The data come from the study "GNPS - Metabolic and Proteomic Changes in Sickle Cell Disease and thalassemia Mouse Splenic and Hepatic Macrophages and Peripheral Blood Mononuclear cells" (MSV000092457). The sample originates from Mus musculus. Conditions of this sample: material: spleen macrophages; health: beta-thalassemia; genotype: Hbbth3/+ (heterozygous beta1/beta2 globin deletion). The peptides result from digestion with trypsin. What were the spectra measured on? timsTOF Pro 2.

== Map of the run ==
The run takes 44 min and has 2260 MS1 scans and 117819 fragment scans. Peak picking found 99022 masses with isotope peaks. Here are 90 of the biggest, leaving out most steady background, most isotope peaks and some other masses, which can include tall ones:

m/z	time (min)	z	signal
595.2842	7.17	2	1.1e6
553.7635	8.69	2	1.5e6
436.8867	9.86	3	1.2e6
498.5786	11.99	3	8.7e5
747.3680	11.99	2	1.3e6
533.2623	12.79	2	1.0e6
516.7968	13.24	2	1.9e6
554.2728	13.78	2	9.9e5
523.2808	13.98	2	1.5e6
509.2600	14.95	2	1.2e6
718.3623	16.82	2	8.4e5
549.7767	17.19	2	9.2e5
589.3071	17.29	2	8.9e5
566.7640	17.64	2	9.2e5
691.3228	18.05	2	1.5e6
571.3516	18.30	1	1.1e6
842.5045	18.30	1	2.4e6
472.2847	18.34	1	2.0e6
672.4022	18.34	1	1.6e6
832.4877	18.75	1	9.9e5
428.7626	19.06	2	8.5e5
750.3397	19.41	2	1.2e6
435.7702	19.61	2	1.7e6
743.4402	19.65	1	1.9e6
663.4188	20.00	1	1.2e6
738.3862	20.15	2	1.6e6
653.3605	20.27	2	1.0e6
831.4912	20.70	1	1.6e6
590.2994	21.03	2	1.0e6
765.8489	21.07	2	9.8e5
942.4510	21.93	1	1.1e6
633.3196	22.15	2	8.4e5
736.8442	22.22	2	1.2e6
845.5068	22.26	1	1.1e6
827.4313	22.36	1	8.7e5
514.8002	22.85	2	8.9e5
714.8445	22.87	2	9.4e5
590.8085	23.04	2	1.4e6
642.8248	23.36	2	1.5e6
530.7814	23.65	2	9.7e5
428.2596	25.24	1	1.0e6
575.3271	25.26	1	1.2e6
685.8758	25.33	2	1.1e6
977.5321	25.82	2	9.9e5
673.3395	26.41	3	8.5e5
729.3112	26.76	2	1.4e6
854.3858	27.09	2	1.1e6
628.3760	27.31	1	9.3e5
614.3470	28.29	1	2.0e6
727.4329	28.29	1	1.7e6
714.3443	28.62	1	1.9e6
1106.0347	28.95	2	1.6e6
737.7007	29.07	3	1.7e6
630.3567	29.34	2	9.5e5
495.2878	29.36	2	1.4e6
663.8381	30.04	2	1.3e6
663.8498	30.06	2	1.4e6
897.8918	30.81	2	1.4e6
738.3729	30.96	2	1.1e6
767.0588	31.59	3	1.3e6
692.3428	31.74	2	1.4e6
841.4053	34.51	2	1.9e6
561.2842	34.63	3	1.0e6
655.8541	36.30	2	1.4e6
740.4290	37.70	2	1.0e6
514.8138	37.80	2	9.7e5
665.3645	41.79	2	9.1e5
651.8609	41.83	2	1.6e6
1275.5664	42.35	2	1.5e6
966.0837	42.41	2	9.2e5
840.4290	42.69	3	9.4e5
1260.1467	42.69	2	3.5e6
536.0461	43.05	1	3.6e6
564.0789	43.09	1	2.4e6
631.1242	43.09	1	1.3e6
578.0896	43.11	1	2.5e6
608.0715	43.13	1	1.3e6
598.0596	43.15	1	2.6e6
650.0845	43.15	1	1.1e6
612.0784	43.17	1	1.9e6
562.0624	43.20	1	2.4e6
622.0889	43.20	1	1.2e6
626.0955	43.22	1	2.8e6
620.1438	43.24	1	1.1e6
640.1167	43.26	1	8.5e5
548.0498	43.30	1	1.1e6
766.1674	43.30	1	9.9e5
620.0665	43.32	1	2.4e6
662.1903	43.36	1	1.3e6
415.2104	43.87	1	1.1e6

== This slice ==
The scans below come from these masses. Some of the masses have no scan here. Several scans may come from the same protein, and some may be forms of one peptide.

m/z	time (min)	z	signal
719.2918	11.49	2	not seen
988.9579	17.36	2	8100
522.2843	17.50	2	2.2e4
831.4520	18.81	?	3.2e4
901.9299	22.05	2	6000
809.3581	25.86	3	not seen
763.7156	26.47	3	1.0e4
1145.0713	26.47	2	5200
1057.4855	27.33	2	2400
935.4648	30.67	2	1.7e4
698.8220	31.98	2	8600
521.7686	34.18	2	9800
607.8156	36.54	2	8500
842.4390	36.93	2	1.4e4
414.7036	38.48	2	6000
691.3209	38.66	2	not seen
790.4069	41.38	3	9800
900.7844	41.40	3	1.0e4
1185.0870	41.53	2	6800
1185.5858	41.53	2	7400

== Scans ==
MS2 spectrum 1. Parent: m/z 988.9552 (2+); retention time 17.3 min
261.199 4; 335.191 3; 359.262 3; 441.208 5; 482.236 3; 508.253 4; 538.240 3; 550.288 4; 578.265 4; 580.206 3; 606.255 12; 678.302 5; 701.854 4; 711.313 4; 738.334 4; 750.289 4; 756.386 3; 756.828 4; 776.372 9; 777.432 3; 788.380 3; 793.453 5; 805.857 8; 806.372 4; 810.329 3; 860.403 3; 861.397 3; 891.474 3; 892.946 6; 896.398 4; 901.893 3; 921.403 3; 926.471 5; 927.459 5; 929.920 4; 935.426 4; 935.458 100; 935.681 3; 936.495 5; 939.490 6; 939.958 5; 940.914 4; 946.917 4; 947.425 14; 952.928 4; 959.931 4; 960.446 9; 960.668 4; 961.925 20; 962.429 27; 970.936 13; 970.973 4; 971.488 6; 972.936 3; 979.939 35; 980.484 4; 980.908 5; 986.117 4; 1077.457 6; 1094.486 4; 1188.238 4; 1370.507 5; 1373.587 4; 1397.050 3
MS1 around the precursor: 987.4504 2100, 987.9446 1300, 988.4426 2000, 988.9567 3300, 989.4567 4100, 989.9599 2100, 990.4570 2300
Assigned peaks: no assignments
Best candidate: no peptide assigned

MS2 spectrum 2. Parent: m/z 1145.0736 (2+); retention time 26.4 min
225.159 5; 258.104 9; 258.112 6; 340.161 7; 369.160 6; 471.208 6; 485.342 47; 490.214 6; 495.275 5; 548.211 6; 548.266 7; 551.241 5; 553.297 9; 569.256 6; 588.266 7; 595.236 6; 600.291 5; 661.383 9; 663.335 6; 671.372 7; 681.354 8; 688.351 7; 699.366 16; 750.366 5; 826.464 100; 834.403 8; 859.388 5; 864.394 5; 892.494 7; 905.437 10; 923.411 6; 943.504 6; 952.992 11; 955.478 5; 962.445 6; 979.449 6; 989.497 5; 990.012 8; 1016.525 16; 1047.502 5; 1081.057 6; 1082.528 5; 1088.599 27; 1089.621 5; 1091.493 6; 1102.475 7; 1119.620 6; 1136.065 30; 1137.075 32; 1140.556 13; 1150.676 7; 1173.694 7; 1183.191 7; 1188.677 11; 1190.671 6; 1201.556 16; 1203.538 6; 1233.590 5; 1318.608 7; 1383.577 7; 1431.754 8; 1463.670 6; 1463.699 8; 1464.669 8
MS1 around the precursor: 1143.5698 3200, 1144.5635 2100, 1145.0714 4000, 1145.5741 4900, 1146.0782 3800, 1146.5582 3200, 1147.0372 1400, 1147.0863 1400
Assigned peaks:
826.464,y7
485.342,y4
1136.065,p-18^2
1088.599,y9
1016.525,y19^2
1201.556,b12
699.366,b7
1464.669,b14 isotope
681.354,b7-18
671.372,a7
1102.475,b11
569.256,b6-17
1463.670,b14
943.504,y17-18^2
258.112,b2
859.388,b8
Best candidate: EQGATVLC[+57.0215]GGEVYVPEDPKLK, probability 90%

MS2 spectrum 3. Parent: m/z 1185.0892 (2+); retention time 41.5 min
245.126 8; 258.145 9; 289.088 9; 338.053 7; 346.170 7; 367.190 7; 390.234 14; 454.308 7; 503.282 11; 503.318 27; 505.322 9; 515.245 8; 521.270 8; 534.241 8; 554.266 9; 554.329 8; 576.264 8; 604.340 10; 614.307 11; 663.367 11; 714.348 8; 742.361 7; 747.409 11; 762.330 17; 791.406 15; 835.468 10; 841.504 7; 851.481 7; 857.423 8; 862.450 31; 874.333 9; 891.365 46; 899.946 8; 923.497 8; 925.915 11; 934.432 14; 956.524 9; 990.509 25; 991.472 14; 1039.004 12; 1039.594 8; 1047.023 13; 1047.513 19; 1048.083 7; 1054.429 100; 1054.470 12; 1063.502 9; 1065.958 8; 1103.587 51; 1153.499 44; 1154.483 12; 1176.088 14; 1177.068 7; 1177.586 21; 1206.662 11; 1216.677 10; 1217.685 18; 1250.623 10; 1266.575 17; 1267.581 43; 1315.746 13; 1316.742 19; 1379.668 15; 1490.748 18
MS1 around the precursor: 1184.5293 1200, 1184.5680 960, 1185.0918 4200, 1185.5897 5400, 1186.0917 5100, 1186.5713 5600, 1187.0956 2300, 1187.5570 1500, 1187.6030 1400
Assigned peaks:
1054.429,y8
1103.587,b9
891.365,y7
1153.499,y9
862.450,b7
503.318,b4
990.509,b8
1316.742,b11 isotope
1266.575,y10
762.330,y6
791.406,b6
1379.668,y11
390.234,b3
1176.088,p-18^2
1315.746,b11
1047.023,y17^2
1216.677,b10
874.333,y7-17
258.145,y2-17
Best candidate: YLLLC[+57.0215]QAQLLVYENEDEQK, probability 99%

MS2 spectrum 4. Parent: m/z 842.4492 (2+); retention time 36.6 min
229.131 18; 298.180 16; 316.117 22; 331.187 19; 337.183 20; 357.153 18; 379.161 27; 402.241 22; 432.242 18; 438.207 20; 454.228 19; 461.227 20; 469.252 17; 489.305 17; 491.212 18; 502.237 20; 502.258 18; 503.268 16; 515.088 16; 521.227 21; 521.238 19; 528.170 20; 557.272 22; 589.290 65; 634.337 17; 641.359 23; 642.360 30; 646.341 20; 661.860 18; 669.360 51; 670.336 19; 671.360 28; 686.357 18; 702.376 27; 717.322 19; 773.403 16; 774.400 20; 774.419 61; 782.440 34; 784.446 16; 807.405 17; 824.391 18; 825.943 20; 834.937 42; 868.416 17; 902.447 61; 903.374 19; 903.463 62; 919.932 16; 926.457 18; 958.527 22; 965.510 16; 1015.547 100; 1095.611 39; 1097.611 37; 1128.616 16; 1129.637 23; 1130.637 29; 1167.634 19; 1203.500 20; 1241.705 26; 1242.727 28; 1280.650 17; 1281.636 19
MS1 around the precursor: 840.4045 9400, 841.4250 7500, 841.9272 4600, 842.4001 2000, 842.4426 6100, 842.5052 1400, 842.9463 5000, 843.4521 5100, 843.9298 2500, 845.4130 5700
Assigned peaks:
1015.547,y10
589.290,y6
902.447,y9
669.360,b8
1095.611,b12
782.440,b9
702.376,y7
1241.705,y12
641.359,a8
502.258,y5
773.403,y8
1128.616,y11
Best candidate: GPGGSSLLIEALSNSGPK, probability 90%

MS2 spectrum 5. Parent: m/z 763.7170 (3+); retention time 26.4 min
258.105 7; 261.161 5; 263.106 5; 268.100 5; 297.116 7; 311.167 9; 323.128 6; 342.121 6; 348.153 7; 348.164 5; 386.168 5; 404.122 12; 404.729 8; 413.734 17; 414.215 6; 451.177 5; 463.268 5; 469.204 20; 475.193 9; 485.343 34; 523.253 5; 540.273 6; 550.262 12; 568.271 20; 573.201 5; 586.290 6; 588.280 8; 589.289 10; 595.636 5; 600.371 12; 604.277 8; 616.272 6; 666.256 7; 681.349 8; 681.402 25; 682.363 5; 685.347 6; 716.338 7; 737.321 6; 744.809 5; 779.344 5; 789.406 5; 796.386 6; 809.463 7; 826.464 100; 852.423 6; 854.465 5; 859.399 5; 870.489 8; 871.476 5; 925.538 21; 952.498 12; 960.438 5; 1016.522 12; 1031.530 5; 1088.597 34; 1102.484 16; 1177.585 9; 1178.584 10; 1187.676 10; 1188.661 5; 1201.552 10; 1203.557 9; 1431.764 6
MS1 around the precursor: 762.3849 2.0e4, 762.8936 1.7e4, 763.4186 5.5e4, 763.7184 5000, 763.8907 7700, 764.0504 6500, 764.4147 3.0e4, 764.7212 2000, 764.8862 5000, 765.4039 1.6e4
The same neutral mass as scan 2, at another charge and at about the same time. Recurring here: scan 2's b2, b8, b11, b12, y4, y7, y9 and y19^2.
Assigned peaks:
826.464,y7
1088.597,y9
485.343,y4
925.538,y8
469.204,b5-18
568.271,b6-18
413.734,y7^2
1102.484,b11
1016.522,y19^2
600.371,y5
404.122,C[+57.0215]GGE internal
952.498,y17^2
1187.676,y10
1201.552,b12
404.729,y7-18^2
681.349,b7-18
258.105,b2
297.116,b3-18
852.423,y15^2
586.290,b6
463.268,y8^2
859.399,b8
386.168,b4
Best candidate: EQGATVLC[+57.0215]GGEVYVPEDPKLK, probability 99%

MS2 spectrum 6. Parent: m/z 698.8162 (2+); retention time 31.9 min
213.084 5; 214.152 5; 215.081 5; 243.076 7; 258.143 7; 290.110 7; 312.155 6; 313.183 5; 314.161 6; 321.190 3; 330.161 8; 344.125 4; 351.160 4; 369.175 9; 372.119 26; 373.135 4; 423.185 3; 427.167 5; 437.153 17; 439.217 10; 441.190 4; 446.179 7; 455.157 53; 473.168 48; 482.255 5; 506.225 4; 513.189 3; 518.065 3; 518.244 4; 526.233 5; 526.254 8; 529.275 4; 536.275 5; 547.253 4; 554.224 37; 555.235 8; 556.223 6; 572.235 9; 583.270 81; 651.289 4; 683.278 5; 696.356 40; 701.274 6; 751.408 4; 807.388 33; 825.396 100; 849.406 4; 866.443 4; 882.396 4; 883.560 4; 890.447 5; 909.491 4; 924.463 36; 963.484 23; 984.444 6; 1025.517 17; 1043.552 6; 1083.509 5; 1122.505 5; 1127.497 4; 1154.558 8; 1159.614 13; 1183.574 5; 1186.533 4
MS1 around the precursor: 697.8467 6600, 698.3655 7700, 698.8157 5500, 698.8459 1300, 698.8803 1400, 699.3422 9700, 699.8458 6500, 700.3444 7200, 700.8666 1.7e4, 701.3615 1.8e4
Assigned peaks:
825.396,y7
583.270,y5
455.157,b4-18
473.168,b4
696.356,y6
554.224,b5-18
924.463,y8
807.388,y7-18
372.119,b3
1025.517,y9
439.217,y3
572.235,b5
1154.558,y10
526.254,y4
258.143,y2-18
243.076,b2
701.274,b6
683.278,b6-18
344.125,a3
Best candidate: C[+39.9949]VETVELGSYEK, probability 75%; else something unlisted, probability 25%

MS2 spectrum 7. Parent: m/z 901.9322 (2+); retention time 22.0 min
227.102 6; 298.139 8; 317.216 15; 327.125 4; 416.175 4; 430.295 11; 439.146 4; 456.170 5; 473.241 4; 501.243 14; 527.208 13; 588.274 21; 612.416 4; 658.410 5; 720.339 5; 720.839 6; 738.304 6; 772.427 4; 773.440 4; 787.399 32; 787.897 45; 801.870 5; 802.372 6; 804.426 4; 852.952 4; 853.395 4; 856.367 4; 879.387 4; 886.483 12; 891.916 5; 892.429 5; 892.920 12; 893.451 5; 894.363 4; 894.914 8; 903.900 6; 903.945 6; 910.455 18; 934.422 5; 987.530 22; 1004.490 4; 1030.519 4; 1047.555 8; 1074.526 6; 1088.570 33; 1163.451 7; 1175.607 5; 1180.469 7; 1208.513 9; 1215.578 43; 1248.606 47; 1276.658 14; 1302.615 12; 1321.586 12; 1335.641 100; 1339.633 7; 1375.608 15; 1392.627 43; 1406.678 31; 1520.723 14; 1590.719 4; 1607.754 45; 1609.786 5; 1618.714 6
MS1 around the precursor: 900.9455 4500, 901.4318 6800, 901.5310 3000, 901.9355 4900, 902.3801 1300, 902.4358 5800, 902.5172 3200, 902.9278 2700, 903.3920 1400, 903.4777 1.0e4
Assigned peaks:
787.897,y14^2 isotope
787.399,y14^2
317.216,y3
1276.658,y11
527.208,b5
892.920,p-18^2
430.295,y4
1047.555,y9
738.304,b7-18
1175.607,y10
456.170,b4
658.410,y6
439.146,b4-17
327.125,b3
1030.519,y9-17
Best candidate: DNPEATQQM[+15.9949]NDLIIGK, probability 99%

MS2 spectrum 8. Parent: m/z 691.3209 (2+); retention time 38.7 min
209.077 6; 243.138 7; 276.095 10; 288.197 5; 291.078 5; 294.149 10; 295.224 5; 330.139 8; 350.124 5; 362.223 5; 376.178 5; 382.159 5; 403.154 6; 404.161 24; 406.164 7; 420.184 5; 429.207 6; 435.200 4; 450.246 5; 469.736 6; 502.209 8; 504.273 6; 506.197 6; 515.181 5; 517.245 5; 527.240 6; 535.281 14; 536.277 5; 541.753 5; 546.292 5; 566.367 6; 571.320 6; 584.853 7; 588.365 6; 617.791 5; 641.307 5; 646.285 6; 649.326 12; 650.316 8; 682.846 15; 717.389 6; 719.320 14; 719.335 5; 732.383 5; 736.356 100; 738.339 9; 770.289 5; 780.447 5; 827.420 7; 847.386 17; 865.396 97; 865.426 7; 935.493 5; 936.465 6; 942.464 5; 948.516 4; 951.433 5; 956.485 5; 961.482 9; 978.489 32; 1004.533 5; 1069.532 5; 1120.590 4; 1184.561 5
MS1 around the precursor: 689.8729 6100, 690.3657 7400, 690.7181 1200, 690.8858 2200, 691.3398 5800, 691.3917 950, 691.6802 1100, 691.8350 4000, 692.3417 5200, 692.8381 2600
Assigned peaks:
736.356,y7
865.396,y8
978.489,y9
404.161,b3
847.386,y8-18
535.281,y5
649.326,y6
646.285,b5
546.292,y10^2
719.335,y7-17
291.078,b2
517.245,b4
Best candidate: C[+39.9949]FLLESNSSSVR, probability 75%; else something unlisted, probability 25%

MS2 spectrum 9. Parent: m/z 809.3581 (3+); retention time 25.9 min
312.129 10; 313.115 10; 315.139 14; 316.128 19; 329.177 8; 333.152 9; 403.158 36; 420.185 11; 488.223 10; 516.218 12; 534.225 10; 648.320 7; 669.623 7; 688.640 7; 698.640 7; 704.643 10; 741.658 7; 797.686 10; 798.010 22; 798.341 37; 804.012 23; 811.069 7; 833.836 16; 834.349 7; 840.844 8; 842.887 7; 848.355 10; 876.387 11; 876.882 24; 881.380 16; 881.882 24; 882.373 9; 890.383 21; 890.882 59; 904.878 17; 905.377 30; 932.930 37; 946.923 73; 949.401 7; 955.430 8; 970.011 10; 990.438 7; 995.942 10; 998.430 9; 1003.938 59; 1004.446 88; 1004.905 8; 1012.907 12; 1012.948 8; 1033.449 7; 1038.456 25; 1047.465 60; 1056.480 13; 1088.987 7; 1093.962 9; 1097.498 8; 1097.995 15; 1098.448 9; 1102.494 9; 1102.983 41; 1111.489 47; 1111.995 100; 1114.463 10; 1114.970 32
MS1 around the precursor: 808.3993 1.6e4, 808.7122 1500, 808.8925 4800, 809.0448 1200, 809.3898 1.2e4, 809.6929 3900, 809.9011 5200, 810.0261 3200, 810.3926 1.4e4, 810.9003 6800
Assigned peaks:
1111.995,y24-18^2
1004.446,y22^2 isotope
946.923,y20^2
1047.465,y23^2
1003.938,y22^2
1038.456,y23-18^2
315.139,b4-18
516.218,b7-18
420.185,b5
534.225,b7
333.152,b4
Best candidate: AGGFSGGRSSC[+57.0215]GSGFGSGYGGSLGGSR, probability 35%; else something unlisted, probability 65%

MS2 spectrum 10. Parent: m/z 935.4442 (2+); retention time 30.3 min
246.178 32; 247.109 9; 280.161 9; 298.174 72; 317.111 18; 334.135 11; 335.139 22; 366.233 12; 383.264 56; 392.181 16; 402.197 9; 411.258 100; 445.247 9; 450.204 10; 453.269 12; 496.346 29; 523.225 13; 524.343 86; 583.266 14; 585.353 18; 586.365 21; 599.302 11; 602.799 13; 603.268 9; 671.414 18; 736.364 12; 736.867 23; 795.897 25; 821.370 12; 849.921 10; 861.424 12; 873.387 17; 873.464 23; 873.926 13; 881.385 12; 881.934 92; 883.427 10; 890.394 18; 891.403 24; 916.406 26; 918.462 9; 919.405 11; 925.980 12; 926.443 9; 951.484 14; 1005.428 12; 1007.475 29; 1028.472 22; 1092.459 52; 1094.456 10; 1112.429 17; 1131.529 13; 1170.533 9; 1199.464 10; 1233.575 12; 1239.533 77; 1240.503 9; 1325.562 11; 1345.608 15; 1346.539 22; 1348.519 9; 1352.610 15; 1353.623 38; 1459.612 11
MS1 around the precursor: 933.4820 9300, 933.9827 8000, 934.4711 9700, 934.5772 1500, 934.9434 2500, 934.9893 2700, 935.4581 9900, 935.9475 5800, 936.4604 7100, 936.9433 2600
Assigned peaks:
411.258,b4
524.343,b5
298.174,b3
383.264,a4
246.178,y2
496.346,a5
873.464,b8
1346.539,y11
671.414,b6
1112.429,y9
1459.612,y12
1199.464,y10
926.443,p-18^2
280.161,b3-18
Best candidate: SPLIIFSDC[+57.0215]NM[+31.9898]ENAVK, probability 25%; else something unlisted, probability 75%

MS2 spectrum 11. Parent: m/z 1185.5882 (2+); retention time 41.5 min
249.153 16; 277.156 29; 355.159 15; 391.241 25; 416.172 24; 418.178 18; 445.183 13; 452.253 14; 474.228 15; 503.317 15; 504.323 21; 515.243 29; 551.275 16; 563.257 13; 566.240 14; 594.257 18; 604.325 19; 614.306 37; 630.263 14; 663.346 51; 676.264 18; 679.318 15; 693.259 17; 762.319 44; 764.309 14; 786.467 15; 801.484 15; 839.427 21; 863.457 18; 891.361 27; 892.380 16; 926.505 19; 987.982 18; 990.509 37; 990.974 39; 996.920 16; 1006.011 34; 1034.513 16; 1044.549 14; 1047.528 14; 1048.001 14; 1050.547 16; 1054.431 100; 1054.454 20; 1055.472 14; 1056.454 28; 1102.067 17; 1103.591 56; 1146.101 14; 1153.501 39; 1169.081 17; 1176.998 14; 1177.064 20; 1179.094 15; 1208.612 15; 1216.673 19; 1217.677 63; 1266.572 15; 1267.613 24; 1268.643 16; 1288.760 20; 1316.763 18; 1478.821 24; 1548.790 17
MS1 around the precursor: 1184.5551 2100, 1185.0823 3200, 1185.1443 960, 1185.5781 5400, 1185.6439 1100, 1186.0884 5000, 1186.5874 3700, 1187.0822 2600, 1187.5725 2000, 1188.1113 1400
Assigned peaks:
1054.431,y8
1217.677,b10 isotope
1103.591,b9
663.346,b5
762.319,y6
1153.501,y9
990.509,b8
277.156,b2
891.361,y7
1478.821,b12
504.323,b4 isotope
1216.673,b10
503.317,b4
1266.572,y10
630.263,y5-18
Best candidate: YLLLC[+57.0215]QAQLLVYENEDEQK with an M+1 precursor, probability 99%

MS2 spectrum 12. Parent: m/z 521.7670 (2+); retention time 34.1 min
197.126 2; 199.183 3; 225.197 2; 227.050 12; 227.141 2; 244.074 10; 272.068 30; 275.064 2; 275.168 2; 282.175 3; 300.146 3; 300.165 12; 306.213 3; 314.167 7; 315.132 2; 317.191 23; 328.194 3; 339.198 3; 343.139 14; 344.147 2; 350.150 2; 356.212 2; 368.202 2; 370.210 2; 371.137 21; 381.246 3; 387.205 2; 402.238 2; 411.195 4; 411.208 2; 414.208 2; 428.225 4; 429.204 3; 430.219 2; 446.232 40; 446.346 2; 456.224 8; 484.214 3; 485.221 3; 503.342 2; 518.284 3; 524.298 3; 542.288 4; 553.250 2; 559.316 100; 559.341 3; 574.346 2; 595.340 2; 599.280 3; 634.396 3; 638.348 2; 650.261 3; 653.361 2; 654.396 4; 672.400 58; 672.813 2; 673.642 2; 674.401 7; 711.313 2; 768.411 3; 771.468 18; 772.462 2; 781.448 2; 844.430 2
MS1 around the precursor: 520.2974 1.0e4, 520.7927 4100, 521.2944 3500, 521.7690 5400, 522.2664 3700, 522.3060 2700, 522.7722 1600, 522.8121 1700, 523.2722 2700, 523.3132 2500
Assigned peaks:
559.316,y5
672.400,y6
446.232,y4
272.068,b2
317.191,y3
371.137,b3
771.468,y7
343.139,a3
300.165,y3-17
244.074,a2
456.224,a4
314.167,LEA internal
542.288,y5-17
654.396,y6-18
428.225,y4-18
429.204,y4-17
484.214,b4
328.194,y6-17^2
Best candidate: C[+57.0215]Q[-17.0265]VLLEAAR, probability 90%

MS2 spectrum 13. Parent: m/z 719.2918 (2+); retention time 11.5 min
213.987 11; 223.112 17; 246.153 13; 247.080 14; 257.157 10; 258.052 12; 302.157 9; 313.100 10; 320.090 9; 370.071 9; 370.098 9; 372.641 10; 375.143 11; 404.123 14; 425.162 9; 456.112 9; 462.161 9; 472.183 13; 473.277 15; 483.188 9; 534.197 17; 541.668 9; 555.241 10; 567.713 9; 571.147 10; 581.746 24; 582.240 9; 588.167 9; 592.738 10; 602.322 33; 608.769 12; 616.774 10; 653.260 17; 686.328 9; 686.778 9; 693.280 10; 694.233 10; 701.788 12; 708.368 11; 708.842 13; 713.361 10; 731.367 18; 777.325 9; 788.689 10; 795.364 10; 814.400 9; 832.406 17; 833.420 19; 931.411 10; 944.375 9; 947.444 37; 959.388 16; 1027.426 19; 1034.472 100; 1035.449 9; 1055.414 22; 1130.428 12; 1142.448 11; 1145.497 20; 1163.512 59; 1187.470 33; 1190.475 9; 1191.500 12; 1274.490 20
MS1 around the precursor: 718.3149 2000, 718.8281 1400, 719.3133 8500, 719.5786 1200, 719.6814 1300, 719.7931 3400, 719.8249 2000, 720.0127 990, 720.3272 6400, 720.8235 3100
Assigned peaks:
1034.472,y9
1163.512,y10
947.444,y8
602.322,y5
1145.497,y10-18
731.367,y6
832.406,y7
653.260,y11-18^2
473.277,y4
404.123,b3
246.153,y2
258.052,b2-17
713.361,y6-18
814.400,y7-18
588.167,b5-18
Best candidate: NC[+57.0215]ESDTEENIAR, probability 99%

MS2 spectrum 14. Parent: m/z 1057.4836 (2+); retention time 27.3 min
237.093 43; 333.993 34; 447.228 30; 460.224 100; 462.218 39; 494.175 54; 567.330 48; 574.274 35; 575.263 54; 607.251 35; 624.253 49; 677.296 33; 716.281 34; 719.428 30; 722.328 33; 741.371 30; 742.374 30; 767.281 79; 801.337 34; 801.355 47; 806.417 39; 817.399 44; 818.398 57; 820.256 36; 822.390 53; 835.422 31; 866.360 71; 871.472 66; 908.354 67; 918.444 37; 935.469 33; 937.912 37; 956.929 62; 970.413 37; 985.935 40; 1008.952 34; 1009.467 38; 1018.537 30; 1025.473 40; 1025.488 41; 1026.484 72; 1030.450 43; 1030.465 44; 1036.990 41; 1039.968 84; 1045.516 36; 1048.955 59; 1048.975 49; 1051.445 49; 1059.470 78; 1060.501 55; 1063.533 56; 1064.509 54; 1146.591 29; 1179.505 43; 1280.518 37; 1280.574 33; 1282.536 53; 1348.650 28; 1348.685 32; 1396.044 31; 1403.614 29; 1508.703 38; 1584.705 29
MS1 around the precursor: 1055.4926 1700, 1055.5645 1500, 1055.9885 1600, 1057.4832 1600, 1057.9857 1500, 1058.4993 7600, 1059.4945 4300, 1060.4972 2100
Assigned peaks:
460.224,b5
767.281,y6
866.360,y7
871.472,b9-64
1063.533,b10
1048.975,p-17^2
1051.445,y9
817.399,b8-17
1179.505,y10
1025.488,p-64^2
918.444,b9-17
1045.516,b10-18
607.251,y5
574.274,b6
935.469,b9
447.228,y4
Best candidate: GALM[+15.9949]ANFLTQGQVC[+57.0215]C[+57.0215]NGTR, probability 90%

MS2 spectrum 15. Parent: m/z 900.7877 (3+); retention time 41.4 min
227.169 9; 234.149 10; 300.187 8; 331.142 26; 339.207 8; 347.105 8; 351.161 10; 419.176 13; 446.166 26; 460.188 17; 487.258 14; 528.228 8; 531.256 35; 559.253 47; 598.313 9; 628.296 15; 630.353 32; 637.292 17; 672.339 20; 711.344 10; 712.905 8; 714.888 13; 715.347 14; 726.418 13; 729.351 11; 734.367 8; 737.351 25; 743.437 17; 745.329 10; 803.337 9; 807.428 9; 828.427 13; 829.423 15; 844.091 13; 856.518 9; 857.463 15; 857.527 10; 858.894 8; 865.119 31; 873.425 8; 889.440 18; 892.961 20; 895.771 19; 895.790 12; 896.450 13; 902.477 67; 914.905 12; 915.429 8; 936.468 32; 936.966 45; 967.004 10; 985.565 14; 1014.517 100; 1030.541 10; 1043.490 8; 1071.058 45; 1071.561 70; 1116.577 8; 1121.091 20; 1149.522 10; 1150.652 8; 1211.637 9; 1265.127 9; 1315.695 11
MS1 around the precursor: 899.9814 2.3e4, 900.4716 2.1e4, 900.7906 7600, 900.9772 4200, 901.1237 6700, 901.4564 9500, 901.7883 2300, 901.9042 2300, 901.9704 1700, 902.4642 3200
Assigned peaks:
630.353,y5
737.351,b13^2
637.292,b11^2
743.437,y6
628.296,b11-18^2
726.418,y6-17
857.527,y7 isotope
856.518,y7
1043.490,b9
858.894,b15^2
Best candidate: LEDKDDLDVTELSNEQLLDQLVR, probability 90%
Further peaks fit a co-eluting peptide: LGC[+57.0215]EVLGVSVDSQFTHLAWINTPR, 3+, precursor 900.45. Ions: b3 331.142, b4 460.188, y4 487.258, b5 559.253, b6 672.339, b8 828.427, y7 857.463

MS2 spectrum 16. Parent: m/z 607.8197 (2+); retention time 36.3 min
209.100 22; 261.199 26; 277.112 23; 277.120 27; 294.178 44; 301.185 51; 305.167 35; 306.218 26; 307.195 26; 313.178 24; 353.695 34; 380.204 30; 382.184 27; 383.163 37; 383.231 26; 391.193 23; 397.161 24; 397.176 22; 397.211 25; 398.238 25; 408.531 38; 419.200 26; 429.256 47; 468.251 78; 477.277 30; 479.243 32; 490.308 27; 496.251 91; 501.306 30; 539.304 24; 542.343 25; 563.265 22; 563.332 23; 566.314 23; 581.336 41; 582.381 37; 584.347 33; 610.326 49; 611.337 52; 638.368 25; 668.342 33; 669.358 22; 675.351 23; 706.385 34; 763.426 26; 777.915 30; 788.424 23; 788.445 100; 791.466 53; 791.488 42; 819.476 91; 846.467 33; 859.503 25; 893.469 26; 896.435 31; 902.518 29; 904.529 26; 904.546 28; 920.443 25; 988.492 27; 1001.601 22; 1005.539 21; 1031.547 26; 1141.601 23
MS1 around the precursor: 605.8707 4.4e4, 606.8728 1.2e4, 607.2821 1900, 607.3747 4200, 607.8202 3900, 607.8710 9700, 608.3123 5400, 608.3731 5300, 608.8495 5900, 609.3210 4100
Assigned peaks:
819.476,b8
496.251,b5
468.251,a5
791.466,a8
383.163,b4
305.167,b6^2
353.695,b7^2
706.385,b7
902.518,b9-18
277.120,y2-18
1031.547,b10-18
209.100,b2
Best candidate: HASSILPITEF, probability 95%

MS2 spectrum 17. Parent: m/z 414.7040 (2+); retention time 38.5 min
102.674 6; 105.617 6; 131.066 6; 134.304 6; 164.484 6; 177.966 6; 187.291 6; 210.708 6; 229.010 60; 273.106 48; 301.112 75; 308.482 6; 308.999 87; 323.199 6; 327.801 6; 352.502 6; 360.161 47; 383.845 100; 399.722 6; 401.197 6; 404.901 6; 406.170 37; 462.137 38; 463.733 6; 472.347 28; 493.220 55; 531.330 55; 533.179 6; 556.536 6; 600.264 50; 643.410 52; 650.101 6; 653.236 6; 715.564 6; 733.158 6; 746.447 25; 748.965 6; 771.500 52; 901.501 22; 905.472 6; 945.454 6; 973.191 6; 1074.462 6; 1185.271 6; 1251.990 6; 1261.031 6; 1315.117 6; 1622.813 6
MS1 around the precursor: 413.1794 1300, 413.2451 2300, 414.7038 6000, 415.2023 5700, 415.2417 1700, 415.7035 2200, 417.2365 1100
Assigned peaks: no assignments
Best candidate: not identified

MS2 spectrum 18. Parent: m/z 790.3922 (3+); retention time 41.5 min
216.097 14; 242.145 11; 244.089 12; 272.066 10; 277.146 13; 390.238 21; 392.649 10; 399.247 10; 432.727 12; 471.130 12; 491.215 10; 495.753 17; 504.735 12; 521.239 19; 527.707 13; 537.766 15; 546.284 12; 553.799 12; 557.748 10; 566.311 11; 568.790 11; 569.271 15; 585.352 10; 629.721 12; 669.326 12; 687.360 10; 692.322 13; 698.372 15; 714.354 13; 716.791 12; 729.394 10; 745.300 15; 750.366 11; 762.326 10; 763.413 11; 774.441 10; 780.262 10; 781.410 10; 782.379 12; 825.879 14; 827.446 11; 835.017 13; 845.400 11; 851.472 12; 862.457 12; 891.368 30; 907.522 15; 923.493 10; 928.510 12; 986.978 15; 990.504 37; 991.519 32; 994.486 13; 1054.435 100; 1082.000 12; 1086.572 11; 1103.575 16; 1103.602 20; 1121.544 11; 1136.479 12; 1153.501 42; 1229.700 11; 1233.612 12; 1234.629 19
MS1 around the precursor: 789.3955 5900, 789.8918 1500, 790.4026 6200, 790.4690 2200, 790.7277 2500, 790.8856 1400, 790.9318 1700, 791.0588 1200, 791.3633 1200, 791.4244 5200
Same neutral mass as scan 3, in a different charge state and at about the same time. Shared peaks include scan 3's b3, b7, b8, b9, y6, y7, y8 and y9.
Assigned peaks:
1054.435,y8
1153.501,y9
990.504,b8
891.368,y7
390.238,b3
1103.602,b9
1103.575,y18^2
745.300,y6-17
862.457,b7
1136.479,y9-17
1086.572,b9-17
845.400,y14-17^2
762.326,y6
Best candidate: YLLLC[+57.0215]QAQLLVYENEDEQK, probability 99%

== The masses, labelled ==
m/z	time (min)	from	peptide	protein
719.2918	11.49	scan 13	NC[+57.0215]ESDTEENIAR	Dapk2
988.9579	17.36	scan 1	unassigned	-
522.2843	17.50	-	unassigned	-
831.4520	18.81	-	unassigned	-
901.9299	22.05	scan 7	DNPEATQQM[+15.9949]NDLIIGK	Ubr4
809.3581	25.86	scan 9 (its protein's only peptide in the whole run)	AGGFSGGRSSC[+57.0215]GSGFGSGYGGSLGGSR (only a guess)	Krt76 (or a close relative), a contaminant, if the peptide is right (rests on one peptide)
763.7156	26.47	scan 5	EQGATVLC[+57.0215]GGEVYVPEDPKLK	Aldh9a1
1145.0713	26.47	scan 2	EQGATVLC[+57.0215]GGEVYVPEDPKLK	Aldh9a1
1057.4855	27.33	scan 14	GALM[+15.9949]ANFLTQGQVC[+57.0215]C[+57.0215]NGTR	Aldh9a1
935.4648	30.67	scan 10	SPLIIFSDC[+57.0215]NM[+31.9898]ENAVK (only a guess)	Aldh9a1, if the peptide is right
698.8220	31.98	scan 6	C[+39.9949]VETVELGSYEK (uncertain)	Plekho2, if the peptide is right
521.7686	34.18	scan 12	C[+57.0215]Q[-17.0265]VLLEAAR	Aldh9a1
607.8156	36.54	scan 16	HASSILPITEF	Tmpo
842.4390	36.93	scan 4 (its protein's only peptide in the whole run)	GPGGSSLLIEALSNSGPK	Taco1 (rests on one peptide)
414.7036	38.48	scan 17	unassigned	-
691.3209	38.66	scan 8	C[+39.9949]FLLESNSSSVR (uncertain)	Ubr4, if the peptide is right
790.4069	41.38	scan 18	YLLLC[+57.0215]QAQLLVYENEDEQK	Plekho2
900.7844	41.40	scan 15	LEDKDDLDVTELSNEQLLDQLVR	a variant or close relative of Tmpo
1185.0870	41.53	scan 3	YLLLC[+57.0215]QAQLLVYENEDEQK	Plekho2
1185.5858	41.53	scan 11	YLLLC[+57.0215]QAQLLVYENEDEQK with an M+1 precursor	Plekho2

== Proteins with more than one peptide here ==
- Scans 2, 5, 12 and 14: 3 peptides of 4-trimethylaminobutyraldehyde dehydrogenase (Aldh9a1, Q9JLJ2). These scans cover residues 74-82, 275-293 and 348-368 of its 494 residues. Scan 10 may belong here too.
- Scans 15 and 16: 2 peptides of Lamina-associated polypeptide 2, isoforms beta/delta/epsilon/gamma (Tmpo, Q61029) or of its close relatives.